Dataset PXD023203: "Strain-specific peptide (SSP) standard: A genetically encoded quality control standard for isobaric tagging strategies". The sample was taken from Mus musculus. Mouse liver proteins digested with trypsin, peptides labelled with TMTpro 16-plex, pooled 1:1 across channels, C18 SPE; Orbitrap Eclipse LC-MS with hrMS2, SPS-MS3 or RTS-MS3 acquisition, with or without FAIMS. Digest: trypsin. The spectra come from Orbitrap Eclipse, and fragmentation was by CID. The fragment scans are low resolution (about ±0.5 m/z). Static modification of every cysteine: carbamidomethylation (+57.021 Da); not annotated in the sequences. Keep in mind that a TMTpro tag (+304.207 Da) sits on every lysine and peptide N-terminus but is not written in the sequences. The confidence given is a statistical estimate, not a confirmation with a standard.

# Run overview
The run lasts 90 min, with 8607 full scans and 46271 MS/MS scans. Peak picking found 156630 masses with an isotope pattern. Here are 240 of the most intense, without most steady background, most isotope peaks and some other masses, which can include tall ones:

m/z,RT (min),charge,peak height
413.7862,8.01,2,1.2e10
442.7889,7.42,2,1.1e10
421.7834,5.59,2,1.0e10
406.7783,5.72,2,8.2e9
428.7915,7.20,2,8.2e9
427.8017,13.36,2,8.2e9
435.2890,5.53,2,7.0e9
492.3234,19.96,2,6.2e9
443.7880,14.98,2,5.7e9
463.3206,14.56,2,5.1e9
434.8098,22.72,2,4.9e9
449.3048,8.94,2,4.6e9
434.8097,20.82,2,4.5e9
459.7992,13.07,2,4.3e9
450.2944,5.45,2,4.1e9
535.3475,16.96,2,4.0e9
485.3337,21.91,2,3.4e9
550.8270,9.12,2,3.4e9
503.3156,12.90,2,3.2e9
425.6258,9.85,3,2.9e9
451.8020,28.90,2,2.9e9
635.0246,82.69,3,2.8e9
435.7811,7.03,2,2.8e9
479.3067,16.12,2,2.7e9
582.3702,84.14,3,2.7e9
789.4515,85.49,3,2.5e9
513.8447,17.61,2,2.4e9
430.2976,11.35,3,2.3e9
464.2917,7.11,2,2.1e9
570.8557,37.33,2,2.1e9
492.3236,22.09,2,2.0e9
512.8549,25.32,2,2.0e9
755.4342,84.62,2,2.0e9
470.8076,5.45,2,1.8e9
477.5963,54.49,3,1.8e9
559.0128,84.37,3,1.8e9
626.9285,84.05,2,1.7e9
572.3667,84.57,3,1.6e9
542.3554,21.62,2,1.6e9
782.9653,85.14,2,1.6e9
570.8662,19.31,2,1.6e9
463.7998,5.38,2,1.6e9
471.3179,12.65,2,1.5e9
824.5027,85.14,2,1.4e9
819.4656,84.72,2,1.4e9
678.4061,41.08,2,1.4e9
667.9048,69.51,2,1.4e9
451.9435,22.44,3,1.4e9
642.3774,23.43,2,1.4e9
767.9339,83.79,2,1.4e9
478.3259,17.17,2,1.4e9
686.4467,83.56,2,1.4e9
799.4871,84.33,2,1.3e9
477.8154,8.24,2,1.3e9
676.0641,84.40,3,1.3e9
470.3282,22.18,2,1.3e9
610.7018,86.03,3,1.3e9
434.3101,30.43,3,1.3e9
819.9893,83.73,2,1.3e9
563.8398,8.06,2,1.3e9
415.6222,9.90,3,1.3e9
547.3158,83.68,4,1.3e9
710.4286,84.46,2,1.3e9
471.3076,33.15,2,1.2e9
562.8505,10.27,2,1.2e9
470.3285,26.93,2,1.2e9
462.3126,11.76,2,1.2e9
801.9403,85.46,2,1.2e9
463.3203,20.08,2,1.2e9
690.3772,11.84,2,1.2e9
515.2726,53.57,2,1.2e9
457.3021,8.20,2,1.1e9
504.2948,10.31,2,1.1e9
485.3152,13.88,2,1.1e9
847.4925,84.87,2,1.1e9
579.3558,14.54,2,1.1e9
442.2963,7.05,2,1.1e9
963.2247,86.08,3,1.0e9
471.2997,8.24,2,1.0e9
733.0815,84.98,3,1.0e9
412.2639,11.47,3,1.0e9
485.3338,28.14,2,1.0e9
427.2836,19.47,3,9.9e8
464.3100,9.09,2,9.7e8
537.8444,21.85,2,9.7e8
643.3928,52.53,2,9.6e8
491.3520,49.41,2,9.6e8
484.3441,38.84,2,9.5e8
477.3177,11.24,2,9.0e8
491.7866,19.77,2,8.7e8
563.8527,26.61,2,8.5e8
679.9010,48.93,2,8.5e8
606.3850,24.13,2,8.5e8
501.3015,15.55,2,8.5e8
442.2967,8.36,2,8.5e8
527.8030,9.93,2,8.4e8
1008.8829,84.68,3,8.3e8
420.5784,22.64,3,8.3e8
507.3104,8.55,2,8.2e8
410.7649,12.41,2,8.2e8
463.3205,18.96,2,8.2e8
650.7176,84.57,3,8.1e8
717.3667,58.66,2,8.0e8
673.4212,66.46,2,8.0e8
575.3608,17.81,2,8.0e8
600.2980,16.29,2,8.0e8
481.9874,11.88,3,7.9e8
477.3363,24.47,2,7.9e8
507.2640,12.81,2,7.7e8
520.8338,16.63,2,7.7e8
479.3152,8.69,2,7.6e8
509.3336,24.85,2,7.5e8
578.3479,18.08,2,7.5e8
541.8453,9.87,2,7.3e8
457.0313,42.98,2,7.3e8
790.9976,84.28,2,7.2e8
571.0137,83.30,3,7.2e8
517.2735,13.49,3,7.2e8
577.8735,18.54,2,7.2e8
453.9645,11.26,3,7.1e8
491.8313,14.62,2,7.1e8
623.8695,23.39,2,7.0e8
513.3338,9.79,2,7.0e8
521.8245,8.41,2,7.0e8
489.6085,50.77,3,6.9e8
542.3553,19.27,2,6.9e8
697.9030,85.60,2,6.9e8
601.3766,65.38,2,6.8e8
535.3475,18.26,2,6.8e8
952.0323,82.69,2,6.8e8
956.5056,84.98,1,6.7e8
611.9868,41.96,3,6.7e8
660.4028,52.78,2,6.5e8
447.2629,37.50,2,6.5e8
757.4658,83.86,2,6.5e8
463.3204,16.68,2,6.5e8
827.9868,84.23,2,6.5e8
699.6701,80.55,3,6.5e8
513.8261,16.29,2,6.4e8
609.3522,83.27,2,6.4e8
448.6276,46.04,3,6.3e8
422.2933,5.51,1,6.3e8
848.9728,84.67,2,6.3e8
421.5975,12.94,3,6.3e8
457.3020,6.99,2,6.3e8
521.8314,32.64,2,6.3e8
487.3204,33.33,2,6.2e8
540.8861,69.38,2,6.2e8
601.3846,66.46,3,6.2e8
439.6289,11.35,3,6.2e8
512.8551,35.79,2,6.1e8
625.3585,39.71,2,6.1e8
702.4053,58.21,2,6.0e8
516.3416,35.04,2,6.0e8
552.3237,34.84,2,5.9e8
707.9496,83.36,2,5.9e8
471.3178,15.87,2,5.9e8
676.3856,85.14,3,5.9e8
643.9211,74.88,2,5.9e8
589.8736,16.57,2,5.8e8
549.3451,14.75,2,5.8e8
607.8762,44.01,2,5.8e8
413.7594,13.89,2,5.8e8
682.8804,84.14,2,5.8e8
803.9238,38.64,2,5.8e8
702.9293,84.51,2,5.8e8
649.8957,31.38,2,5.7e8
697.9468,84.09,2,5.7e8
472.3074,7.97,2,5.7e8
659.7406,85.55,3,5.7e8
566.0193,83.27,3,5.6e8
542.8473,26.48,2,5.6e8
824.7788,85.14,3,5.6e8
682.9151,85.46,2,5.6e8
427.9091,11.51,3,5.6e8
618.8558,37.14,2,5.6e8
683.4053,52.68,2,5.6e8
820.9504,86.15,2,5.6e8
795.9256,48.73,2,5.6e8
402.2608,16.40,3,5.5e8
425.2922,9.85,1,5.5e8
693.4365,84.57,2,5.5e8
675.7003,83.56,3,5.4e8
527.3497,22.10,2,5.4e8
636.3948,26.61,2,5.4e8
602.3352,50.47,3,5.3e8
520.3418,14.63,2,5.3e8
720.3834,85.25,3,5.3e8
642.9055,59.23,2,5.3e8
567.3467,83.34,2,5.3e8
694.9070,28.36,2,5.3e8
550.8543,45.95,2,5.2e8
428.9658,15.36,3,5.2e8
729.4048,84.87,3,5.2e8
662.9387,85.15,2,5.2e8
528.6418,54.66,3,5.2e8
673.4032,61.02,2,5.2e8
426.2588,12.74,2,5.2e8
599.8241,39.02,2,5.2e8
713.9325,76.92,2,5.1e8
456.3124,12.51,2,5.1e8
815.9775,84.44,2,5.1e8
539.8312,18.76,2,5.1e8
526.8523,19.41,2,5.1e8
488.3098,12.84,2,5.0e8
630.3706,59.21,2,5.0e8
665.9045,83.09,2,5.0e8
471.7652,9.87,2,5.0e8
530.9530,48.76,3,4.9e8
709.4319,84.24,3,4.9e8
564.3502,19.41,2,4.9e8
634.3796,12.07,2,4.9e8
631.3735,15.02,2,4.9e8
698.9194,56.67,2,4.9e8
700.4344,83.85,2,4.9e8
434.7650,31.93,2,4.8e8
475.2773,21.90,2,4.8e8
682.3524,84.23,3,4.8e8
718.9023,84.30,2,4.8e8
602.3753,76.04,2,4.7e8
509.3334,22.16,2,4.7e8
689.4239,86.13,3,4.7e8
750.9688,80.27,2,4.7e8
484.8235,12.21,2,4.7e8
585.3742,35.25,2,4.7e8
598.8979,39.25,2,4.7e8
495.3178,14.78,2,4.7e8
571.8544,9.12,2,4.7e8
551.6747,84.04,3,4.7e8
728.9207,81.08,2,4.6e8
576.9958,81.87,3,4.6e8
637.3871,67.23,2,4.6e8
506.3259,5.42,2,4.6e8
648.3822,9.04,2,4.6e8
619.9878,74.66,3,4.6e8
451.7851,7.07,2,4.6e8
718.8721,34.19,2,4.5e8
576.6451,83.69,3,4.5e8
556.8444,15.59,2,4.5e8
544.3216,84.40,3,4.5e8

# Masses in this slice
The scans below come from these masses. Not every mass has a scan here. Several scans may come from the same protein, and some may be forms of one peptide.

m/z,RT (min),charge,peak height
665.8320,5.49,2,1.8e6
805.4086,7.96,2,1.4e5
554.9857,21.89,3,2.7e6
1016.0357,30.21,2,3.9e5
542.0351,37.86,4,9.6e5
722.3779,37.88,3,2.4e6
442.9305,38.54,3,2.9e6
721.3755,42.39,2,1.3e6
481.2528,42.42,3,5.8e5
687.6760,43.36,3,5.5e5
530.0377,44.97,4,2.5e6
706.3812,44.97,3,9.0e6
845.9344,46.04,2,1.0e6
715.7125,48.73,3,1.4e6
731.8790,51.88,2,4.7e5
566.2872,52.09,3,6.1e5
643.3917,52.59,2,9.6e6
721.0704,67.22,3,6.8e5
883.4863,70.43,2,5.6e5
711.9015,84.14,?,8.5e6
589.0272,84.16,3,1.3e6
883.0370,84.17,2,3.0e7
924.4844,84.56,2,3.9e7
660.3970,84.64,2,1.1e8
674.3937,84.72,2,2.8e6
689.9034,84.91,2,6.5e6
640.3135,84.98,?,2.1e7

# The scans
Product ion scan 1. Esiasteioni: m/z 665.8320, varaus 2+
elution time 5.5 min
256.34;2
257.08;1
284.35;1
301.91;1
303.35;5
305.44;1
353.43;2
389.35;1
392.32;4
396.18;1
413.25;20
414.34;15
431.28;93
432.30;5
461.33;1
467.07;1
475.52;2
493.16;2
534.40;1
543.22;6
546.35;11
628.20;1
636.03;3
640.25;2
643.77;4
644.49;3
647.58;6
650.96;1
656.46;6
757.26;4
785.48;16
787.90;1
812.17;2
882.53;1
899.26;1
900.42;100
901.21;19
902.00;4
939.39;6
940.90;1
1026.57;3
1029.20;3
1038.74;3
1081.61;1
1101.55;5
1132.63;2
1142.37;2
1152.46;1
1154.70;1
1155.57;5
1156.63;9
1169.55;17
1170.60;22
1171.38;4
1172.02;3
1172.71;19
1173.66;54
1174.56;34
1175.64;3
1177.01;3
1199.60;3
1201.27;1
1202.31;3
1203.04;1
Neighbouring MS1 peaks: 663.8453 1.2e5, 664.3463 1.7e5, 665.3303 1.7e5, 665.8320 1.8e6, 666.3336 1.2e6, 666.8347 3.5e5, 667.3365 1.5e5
Assignment: STYEDQGAR, probability 0.99
Peak identities:
303.35  y3+
392.32  b1+
413.25  y4-H2O+
431.28  y4+
432.30  y4+ M+1
546.35  y5+
656.46  b3+
785.48  b4+
900.42  b5+
939.39  y8+
1156.63  b8+

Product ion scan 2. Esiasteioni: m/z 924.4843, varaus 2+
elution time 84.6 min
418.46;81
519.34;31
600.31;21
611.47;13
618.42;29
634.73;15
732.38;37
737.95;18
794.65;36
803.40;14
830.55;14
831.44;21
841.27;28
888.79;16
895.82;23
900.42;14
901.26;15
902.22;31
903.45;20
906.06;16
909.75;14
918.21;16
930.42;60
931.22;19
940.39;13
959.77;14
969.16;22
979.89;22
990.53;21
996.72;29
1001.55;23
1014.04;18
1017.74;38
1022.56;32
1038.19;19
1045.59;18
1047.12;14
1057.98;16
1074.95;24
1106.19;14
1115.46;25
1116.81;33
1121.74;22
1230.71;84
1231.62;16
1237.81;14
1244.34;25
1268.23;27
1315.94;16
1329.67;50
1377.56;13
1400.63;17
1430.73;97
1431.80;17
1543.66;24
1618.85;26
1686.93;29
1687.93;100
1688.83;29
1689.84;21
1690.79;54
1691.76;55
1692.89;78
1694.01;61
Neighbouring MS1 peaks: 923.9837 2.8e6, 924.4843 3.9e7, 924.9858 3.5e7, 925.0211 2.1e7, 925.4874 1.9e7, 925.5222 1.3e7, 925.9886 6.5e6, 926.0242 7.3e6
Assignment: LTVNADVGYYSWR, probability 0.99
Peak identities:
418.46  b1+
519.34  b2+
600.31  b3-H2O+
611.47  y4+
618.42  b3+
732.38  b4+
803.40  b5+
831.44  y6+
900.42  b6-H2O+
930.42  y7+
931.22  y7+ M+1
1017.74  b7+
1045.59  y8+
1116.81  y9+
1230.71  y10+
1231.62  y10+ M+1
1237.81  b9+
1329.67  y11+
1400.63  b10+
1430.73  y12+
1431.80  y12+ M+1

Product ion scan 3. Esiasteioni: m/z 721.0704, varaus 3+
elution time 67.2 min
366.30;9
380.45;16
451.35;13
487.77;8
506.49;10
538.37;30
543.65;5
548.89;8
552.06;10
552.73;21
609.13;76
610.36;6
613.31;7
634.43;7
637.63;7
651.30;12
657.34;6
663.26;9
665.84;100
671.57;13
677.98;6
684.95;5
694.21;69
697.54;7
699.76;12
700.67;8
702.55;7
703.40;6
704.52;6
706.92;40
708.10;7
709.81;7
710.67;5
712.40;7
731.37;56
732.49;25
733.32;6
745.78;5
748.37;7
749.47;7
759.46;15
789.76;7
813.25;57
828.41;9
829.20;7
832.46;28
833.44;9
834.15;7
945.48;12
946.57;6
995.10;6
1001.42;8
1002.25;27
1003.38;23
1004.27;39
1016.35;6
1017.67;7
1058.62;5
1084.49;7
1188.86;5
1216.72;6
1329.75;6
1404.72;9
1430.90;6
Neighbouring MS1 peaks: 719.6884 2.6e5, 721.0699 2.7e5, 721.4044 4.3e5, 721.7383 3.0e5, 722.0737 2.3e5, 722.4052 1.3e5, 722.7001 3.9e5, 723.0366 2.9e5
Assignment: RPVTSEELLTPGAPYAR, probability 0.99
Peak identities:
366.30  y7++
487.77  b6++
506.49  y4+
552.73  b7++
609.13  b8++
634.43  y6+
657.34  b3+
665.84  b9++
702.55  y13++
706.92  b10-H2O++
731.37  y7+
732.49  y7+ M+1
828.41  b13++ or b5-NH3+
832.46  y8+
833.44  y8+ M+1
945.48  y9+
946.57  y9+ M+1
1058.62  y10+
1216.72  b8+
1329.75  b9+
1430.90  b10+

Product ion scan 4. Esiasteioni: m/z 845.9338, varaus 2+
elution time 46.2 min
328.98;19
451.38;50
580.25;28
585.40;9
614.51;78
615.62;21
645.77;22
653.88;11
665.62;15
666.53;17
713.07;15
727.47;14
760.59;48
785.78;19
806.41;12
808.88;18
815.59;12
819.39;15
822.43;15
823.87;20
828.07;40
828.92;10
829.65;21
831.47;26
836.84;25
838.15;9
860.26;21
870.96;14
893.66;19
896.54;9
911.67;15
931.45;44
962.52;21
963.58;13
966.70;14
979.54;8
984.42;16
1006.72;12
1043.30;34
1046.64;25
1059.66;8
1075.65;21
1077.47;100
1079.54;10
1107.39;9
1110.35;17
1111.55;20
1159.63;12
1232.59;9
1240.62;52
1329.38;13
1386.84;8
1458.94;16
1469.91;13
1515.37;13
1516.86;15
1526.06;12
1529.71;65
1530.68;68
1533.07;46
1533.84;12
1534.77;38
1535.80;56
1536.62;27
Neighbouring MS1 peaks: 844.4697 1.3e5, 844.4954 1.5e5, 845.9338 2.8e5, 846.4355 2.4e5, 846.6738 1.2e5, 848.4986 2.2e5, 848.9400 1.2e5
Assignment: GPGEDAMDYK, probability 0.99
Peak identities:
451.38  y1+
614.51  y2+
615.62  y2+ M+1
665.62  y9++
760.59  b5+
831.47  b6+
836.84  precursor-H2O++
860.26  y4+
931.45  y5+
962.52  b7+
963.58  b7+ M+1
1046.64  y6+
1059.66  b8-H2O+
1077.47  b8+
1232.59  y8+
1240.62  b9+

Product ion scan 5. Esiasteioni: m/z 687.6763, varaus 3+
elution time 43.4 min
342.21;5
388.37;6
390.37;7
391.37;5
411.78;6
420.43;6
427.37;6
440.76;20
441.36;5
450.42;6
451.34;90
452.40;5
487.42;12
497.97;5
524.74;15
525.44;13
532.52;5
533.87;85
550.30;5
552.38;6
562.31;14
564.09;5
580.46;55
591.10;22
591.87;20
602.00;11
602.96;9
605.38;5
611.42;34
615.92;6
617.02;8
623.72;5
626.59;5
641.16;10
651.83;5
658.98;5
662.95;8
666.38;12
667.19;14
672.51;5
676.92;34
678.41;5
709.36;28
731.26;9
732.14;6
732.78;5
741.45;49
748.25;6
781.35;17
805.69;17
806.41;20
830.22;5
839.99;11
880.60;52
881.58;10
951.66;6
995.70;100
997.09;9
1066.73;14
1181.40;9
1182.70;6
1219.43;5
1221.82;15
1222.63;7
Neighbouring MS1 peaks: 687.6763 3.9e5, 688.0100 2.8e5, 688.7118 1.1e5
Assignment: SCTQVDPEMEEK, probability 0.99
Peak identities:
451.34  y1+
452.40  y1+ M+1
533.87  y6++
552.38  b2+
562.31  y2-H2O+
580.46  y2+
611.42  b8++
641.16  y8++
676.92  b9++
709.36  y3+
741.45  b10++
781.35  b4+
880.60  b5+
881.58  b5+ M+1
951.66  y5-H2O+
995.70  b6+
1066.73  y6+
1181.40  y7+
1221.82  b8+
1222.63  b8+ M+1

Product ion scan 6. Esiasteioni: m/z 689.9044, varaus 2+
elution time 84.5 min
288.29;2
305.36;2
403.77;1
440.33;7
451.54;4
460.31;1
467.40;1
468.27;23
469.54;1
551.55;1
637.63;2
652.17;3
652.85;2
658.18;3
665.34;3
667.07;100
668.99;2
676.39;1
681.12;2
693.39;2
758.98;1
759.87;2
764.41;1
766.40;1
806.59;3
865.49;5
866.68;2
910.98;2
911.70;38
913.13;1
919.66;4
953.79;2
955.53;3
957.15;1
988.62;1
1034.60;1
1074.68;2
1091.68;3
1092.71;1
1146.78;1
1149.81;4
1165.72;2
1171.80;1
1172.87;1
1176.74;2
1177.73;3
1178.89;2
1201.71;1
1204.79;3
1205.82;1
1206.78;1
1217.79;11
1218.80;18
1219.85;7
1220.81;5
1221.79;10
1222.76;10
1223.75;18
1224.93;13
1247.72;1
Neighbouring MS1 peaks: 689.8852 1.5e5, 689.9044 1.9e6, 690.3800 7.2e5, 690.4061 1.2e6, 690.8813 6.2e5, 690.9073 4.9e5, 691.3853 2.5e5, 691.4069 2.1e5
Assignment: YPQLLS[Formyl]GIR, probability 0.90
Peak identities:
440.33  a1+
468.27  b1+
665.34  a3+
806.59  b4+
911.70  y8+
919.66  b5+
1091.68  b7+
1092.71  b7+ M+1
1204.79  b8+
1205.82  b8+ M+1

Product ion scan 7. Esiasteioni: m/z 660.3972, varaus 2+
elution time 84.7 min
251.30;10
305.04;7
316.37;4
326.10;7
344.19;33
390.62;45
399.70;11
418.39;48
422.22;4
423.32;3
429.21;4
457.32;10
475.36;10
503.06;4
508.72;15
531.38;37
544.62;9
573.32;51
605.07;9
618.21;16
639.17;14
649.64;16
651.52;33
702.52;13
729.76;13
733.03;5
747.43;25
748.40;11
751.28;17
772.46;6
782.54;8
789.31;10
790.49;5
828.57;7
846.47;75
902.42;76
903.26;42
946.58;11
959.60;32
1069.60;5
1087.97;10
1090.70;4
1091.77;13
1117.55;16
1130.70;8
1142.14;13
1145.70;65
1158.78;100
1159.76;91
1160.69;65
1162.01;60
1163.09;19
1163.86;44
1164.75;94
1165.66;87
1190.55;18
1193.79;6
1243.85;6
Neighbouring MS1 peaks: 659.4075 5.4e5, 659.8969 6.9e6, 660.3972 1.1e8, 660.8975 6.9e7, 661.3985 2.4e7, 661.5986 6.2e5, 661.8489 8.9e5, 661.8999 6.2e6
Assignment: LISEVIGER, probability 0.99
Peak identities:
344.19  y3-NH3+
418.39  b1+
457.32  y4-NH3+
531.38  b2+
573.32  y5+
651.52  precursor-H2O++
702.52  y6+
747.43  b4+
748.40  b4+ M+1
772.46  y7-NH3+
789.31  y7+
790.49  y7+ M+1
828.57  b5-H2O+
846.47  b5+
902.42  y8+
903.26  y8+ M+1
959.60  b6+
1145.70  b8+

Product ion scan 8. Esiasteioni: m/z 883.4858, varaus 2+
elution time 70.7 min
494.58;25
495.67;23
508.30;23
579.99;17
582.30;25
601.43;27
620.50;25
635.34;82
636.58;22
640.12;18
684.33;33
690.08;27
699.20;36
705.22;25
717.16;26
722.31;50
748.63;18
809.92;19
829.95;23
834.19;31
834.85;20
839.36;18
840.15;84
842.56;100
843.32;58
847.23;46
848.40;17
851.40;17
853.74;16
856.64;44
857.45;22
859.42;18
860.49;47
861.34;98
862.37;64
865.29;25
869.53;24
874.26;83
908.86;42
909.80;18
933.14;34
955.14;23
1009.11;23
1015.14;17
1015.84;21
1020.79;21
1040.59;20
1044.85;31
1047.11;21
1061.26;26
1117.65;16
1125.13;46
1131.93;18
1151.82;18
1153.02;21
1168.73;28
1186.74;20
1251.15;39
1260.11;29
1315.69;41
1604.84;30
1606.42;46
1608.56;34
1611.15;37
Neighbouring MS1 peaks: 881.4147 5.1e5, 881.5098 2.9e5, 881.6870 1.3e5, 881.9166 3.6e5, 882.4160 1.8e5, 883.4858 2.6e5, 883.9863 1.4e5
Assignment: STSFMSVSPSK, probability 0.90
Peak identities:
635.34  y3+
722.31  y4+
874.26  precursor-H2O++
908.86  y6+
909.80  y6+ M+1
1168.73  y8-H2O+
1186.74  y8+
1315.69  b10+

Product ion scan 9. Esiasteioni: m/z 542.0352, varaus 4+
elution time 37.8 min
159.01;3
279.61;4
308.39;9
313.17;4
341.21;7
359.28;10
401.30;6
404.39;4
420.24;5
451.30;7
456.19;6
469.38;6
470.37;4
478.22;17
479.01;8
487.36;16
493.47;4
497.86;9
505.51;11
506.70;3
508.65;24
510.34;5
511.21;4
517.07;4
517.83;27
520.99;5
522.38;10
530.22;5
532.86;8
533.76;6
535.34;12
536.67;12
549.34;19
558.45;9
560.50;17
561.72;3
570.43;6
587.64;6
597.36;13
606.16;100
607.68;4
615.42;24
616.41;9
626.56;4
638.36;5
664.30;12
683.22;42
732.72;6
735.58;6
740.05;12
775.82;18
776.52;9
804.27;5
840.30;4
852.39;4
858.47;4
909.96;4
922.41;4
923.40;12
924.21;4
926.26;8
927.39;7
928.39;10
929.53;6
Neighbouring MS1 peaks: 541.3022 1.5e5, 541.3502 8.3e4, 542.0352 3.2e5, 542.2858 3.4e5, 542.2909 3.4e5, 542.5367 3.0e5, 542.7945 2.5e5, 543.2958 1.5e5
Assignment: GAVEAAHQAAPGWGAQSPR, probability 0.99
Peak identities:
308.39  y6++
359.28  y3+
478.22  y9++
487.36  y4+
549.34  y11++
558.45  y5+
570.43  b9++
606.16  b10++
615.42  y6+
616.41  y6+ M+1
683.22  b12++
775.82  b13++
858.47  y8+

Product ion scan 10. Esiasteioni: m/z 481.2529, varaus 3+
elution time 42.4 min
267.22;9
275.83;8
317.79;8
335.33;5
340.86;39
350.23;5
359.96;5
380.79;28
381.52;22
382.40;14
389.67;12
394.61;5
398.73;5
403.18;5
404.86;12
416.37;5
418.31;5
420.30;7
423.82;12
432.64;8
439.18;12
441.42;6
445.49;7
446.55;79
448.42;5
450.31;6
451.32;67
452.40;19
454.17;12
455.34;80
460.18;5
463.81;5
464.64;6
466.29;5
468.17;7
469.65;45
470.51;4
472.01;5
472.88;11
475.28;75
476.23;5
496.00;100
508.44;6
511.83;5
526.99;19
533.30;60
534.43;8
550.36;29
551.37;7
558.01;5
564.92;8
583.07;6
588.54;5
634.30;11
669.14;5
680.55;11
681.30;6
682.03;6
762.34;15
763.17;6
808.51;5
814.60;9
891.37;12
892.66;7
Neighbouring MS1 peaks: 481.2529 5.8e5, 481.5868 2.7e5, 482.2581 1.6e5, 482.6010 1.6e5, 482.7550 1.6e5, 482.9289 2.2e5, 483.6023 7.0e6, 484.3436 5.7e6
Assignment: DLM[Oxidation]QTPNFR, probability 0.95
Peak identities:
267.22  y4++
317.79  y5++
340.86  b3++
381.52  y6++
404.86  b4++
420.30  b1+
455.34  y7++ or b5++
475.28  precursor-H2O+++
511.83  y8++
533.30  y4+ or b2+
634.30  y5+
762.34  y6+
763.17  y6+ M+1
808.51  b4+
891.37  y7-H2O+ or b5-H2O+

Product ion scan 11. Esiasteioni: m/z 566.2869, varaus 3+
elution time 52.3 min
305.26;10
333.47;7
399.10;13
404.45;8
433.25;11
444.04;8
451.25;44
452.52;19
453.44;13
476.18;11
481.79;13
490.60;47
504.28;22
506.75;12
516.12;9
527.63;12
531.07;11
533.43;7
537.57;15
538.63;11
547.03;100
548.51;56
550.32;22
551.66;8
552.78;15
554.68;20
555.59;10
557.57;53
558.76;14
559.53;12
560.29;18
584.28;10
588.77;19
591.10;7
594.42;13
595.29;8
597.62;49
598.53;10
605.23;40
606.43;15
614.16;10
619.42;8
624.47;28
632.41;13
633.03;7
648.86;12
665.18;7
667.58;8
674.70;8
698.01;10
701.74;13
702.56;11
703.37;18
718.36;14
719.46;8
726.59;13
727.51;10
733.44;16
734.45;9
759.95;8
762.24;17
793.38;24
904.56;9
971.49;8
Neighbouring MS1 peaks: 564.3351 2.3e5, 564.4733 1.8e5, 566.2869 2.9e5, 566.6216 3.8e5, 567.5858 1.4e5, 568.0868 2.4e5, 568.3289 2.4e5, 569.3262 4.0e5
Assignment: SSDAQWLTAEER, probability 0.99
Peak identities:
433.25  y3+
451.25  a2+
490.60  b6++
504.28  y4+
547.03  b7++
594.42  b3+
597.62  b8++
605.23  y5+
606.43  y5+ M+1
633.03  b9++
665.18  b4+
718.36  y6+
719.46  y6+ M+1
793.38  b5+
904.56  y7+

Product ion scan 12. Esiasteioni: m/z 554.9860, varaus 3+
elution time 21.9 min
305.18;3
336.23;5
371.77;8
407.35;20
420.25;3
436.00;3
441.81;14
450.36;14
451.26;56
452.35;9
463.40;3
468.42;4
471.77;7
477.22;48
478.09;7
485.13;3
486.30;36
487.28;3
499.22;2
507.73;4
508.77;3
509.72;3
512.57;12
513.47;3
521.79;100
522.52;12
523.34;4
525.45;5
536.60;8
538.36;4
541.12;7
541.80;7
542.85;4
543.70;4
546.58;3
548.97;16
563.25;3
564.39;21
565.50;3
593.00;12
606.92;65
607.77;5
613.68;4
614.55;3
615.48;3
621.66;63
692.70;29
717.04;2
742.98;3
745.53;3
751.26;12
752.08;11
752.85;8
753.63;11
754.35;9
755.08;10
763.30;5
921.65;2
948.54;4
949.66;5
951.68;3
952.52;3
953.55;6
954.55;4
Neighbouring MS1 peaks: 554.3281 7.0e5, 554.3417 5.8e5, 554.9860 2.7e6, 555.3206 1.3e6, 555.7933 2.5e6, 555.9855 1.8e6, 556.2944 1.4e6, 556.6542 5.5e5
Assignment: N[Deamidated]GHGAASAAGLK, probability 0.98
Peak identities:
371.77  b5++
407.35  b6++
420.25  b1+
441.81  b7-H2O++
451.26  y1+
452.35  y1+ M+1
477.22  b2+
478.09  b2+ M+1
486.30  b8++
521.79  b9++
525.45  y9++
548.97  precursor-H2O+++
564.39  y2+
565.50  y2+ M+1
606.92  b11++
921.65  y7+

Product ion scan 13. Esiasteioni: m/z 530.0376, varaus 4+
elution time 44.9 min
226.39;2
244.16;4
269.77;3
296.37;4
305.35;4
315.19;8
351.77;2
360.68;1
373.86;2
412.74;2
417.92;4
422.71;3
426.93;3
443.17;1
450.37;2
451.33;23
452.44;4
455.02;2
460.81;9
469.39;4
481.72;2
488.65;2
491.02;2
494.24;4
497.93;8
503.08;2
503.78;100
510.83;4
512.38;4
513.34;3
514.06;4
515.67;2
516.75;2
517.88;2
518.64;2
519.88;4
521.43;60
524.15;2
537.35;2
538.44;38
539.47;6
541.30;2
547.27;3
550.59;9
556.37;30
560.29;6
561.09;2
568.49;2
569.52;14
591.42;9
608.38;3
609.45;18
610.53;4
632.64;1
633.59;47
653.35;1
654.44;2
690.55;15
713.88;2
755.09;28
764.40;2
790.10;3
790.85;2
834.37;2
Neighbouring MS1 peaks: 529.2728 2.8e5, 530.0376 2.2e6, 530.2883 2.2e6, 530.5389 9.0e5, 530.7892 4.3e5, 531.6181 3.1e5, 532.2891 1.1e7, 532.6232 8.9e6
Assignment: AHYGGFTVQNEASK, probability 0.99
Peak identities:
451.33  y1+
452.44  y1+ M+1
519.88  b7++
521.43  y2-NH3+
538.44  y2+
539.47  y2+ M+1
569.52  b8++
609.45  y3+
610.53  y3+ M+1
633.59  b9++
690.55  b10++
755.09  b11++

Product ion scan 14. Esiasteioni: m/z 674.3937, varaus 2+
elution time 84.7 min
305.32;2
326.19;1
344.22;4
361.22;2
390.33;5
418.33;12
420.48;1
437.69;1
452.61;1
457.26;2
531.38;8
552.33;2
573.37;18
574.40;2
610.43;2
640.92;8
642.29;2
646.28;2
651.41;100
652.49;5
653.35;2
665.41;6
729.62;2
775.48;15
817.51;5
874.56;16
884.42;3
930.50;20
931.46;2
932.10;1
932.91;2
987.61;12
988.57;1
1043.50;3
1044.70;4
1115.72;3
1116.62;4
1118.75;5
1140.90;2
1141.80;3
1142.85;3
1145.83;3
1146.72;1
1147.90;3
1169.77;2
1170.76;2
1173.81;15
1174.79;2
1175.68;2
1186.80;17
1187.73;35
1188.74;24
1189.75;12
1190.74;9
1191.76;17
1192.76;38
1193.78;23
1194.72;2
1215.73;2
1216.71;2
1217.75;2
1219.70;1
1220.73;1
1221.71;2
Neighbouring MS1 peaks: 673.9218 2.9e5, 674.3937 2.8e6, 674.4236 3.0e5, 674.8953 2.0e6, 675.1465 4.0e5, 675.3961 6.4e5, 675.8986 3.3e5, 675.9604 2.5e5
Against scan 7, this peptide measures about 27.99 Da heavier. Recurring here: scan 7's b1+, b2+ and y5+. Moved by the same mass: that scan's b4+ to 775.48, b5+ to 874.56, b6+ to 987.61, b8+ to 1173.81, y7+ to 817.51.
Assignment: LIS[Formyl]EVIGER, probability 0.90
Peak identities:
344.22  y3-NH3+
361.22  y3+
390.33  a1+
418.33  b1+
531.38  b2+
573.37  y5+
574.40  y5+ M+1
665.41  precursor-H2O++
775.48  b4+
817.51  y7+
874.56  b5+
930.50  y8+
931.46  y8+ M+1
987.61  b6+
988.57  b6+ M+1
1044.70  b7+
1173.81  b8+
1174.79  b8+ M+1

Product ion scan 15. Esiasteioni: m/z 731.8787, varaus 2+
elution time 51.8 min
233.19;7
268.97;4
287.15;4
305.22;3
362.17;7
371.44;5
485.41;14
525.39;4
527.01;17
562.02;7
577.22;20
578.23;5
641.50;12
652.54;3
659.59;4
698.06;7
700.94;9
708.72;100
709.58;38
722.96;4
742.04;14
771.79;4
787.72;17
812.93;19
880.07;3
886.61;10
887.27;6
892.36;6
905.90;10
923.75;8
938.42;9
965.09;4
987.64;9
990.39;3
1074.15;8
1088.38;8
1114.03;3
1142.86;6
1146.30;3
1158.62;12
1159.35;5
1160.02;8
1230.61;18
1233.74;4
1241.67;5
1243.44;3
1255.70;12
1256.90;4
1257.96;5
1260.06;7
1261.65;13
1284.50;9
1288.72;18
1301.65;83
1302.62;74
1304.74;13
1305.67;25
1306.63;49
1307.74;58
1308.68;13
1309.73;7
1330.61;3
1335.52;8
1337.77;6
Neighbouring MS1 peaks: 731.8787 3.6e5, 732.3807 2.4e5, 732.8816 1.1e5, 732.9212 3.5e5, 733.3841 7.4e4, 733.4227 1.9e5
Assignment: GYS[Formyl]FVTTAER, probability 0.40
Peak identities:
287.15  y2-NH3+
525.39  b2+
722.96  precursor-H2O++
886.61  b5+
938.42  y8+
987.64  b6+
1288.72  b9+

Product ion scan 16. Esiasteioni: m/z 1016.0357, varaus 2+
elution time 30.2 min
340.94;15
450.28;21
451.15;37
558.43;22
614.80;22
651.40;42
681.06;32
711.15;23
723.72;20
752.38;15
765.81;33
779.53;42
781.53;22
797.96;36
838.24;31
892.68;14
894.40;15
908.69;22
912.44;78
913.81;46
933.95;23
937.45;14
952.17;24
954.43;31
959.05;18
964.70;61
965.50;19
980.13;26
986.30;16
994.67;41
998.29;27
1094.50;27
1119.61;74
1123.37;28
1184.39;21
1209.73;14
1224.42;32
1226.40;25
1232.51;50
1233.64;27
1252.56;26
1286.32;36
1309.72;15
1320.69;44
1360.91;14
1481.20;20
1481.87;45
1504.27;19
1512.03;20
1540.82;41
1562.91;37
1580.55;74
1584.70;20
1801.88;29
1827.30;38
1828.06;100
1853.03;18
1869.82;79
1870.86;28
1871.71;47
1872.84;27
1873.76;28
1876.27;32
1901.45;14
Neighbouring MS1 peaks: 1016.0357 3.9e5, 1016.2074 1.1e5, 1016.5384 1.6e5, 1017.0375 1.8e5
Assignment: GEGYSNPNEGATVK, probability 0.99
Peak identities:
451.15  y1+
651.40  y3+
711.15  b4+
779.53  y5+
894.40  b6-H2O+
908.69  y6+
912.44  b6+
1119.61  y8+
1123.37  b8+
1252.56  b9+
1309.72  b10+
1320.69  y10+
1481.87  b12+
1540.82  y12+
1580.55  b13+

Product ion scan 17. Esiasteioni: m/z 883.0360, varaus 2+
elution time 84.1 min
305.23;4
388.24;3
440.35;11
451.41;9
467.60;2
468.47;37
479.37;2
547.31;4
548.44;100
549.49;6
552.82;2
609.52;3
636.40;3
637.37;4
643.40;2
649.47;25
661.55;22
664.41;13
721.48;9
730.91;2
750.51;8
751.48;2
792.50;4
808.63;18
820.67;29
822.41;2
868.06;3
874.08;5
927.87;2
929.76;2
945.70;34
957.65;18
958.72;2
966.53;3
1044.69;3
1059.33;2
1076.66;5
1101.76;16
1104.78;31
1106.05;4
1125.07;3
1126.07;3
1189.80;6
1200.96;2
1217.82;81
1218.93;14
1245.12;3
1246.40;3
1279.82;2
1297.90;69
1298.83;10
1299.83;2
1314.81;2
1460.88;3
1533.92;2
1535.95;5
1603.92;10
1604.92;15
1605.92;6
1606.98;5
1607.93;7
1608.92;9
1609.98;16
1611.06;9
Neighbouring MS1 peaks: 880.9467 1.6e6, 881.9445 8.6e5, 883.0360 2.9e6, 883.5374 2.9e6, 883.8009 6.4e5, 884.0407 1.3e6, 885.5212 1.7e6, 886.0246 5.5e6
Assignment: YPVGVHFLPK, probability 0.99
Peak identities:
440.35  a1+
451.41  y1+
468.47  b1+
547.31  b2-H2O+
548.44  y2+
549.49  y2+ M+1
609.52  b8++
636.40  a3+
649.47  y9++
661.55  y3+
664.41  b3+
721.48  b4+
792.50  a5+
808.63  y4+
820.67  b5+
874.08  precursor-H2O++
945.70  y5+
957.65  b6+
958.72  b6+ M+1
1044.69  y6+
1076.66  a7+
1101.76  y7+
1104.78  b7+
1189.80  a8+
1217.82  b8+
1218.93  b8+ M+1
1279.82  y9-H2O+
1297.90  y9+
1298.83  y9+ M+1
1314.81  b9+

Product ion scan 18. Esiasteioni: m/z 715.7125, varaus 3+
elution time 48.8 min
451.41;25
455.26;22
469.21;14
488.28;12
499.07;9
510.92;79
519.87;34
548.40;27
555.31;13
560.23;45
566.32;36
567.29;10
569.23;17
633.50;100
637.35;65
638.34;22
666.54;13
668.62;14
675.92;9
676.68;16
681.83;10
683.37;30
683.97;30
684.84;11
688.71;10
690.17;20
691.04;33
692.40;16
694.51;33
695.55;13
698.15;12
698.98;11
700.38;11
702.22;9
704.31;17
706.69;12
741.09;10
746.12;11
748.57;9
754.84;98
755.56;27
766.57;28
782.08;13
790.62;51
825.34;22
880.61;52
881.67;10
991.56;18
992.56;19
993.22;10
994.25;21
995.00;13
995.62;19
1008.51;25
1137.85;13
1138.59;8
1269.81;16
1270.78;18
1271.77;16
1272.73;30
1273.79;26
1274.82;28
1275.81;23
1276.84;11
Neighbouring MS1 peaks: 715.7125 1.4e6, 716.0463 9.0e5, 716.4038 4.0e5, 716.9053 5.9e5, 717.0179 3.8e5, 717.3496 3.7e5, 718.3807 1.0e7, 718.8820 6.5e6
Against scan 13, the neutral mass is about 27.99 Da heavier. Recurring here: that scan's b7++, b9++, b11++ and y1+. Shifted by that mass: that scan's y2+ to 566.32, y3+ to 637.35.
Assignment: AHYGGFTVQNEAS[Formyl]K, probability 0.90
Peak identities:
451.41  y1+
510.92  b7-H2O++
519.87  b7++
548.40  y2-H2O+
566.32  y2+
567.29  y2+ M+1
633.50  b9++
637.35  y3+
638.34  y3+ M+1
746.12  b11-H2O++
748.57  y4-H2O+
754.84  b11++
766.57  y4+
790.62  b12++ or b5+
880.61  y5+
881.67  y5+ M+1
991.56  y6-NH3+
1008.51  y6+
1137.85  b8+

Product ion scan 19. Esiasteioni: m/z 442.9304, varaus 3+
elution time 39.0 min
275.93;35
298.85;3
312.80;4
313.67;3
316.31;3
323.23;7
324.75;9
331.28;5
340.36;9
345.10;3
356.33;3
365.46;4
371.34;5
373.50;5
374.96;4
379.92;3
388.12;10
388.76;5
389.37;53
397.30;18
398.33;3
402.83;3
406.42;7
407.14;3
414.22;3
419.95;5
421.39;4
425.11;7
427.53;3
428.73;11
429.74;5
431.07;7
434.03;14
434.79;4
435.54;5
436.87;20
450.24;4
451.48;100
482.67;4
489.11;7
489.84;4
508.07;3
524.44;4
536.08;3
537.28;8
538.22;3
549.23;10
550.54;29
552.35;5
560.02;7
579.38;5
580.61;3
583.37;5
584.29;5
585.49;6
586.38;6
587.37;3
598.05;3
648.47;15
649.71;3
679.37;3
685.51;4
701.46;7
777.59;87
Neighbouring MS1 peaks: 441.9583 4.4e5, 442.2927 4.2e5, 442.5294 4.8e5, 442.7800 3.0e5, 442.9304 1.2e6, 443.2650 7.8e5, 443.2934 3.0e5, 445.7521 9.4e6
Assignment: VFPEVLYR, probability 0.70
Peak identities:
275.93  y4++
340.36  y5++
451.48  y3+
550.54  y4+
648.47  b3+
777.59  b4+

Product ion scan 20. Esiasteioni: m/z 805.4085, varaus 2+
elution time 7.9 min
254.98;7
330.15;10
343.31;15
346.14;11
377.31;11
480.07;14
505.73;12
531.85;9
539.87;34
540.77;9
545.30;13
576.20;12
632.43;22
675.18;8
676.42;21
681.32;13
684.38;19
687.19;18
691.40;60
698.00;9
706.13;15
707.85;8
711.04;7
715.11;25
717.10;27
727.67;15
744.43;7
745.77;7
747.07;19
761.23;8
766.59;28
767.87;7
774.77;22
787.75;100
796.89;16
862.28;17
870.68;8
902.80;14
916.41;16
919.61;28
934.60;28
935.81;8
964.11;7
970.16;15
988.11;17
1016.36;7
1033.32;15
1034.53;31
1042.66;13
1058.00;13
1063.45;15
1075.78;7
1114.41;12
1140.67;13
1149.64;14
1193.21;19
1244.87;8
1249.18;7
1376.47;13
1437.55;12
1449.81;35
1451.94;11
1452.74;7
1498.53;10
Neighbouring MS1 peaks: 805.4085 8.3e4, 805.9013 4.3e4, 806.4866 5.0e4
Assignment: RDDQDEVSSVR, probability 0.98
Peak identities:
343.31  y3-H2O+
576.20  b2+
676.42  y6+
691.40  b3+
916.41  b5-H2O+
919.61  y8+
934.60  b5+
1016.36  y9-H2O+
1034.53  y9+
1063.45  b6+
1149.64  y10+

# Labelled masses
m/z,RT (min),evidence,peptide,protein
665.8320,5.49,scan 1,STYEDQGAR,a variant or close relative of Ptcd3
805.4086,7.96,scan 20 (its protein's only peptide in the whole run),RDDQDEVSSVR,Larp1b (rests on one peptide)
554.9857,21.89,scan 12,N[Deamidated]GHGAASAAGLK,Pcyt2
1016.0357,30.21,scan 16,GEGYSNPNEGATVK,Fkbp5
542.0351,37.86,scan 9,GAVEAAHQAAPGWGAQSPR,Aldh16a1
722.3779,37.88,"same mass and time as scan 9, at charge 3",GAVEAAHQAAPGWGAQSPR,Aldh16a1
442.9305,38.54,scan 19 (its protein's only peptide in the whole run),VFPEVLYR (uncertain),"Lrrc40, if the peptide is right (rests on one peptide)"
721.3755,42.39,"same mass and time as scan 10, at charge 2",DLM[Oxidation]QTPNFR,Gpd1
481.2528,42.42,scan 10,DLM[Oxidation]QTPNFR,Gpd1
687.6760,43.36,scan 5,SCTQVDPEMEEK,Fndc3a
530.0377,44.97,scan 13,AHYGGFTVQNEASK,Fgb
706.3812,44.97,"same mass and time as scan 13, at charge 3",AHYGGFTVQNEASK,Fgb
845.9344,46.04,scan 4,GPGEDAMDYK,Akt2
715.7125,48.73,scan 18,AHYGGFTVQNEAS[Formyl]K,Fgb
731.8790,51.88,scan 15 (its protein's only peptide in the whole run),GYS[Formyl]FVTTAER (only a guess),"Acta1 (or a close relative), if the peptide is right (rests on one peptide)"
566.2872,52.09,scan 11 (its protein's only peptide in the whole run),SSDAQWLTAEER,Pcbd2 (rests on one peptide)
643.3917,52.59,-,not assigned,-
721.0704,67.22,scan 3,RPVTSEELLTPGAPYAR,Deptor
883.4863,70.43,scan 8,STSFMSVSPSK,Deptor
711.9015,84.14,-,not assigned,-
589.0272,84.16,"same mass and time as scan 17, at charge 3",YPVGVHFLPK,Ahcy
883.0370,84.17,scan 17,YPVGVHFLPK,Ahcy
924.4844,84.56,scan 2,LTVNADVGYYSWR,Stard10
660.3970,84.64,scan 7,LISEVIGER,Gpd1
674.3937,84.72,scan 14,LIS[Formyl]EVIGER,Gpd1
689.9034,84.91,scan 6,YPQLLS[Formyl]GIR,Ahcy
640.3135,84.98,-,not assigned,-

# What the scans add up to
- Scans 3 and 8: 2 peptides of DEP domain-containing mTOR-interacting protein (Deptor, Q570Y9). These scans cover residues 258-268 and 312-328 of its 409 residues.
- Scans 6 and 17: 2 peptides of Adenosylhomocysteinase (Ahcy, P50247). These scans cover residues 143-151 and 379-388 of its 432 residues.
- Scans 7, 10 and 14: 2 peptides of Glycerol-3-phosphate dehydrogenase [NAD(+)], cytoplasmic (Gpd1, P13707). These scans cover residues 131-139 and 179-187 of its 349 residues.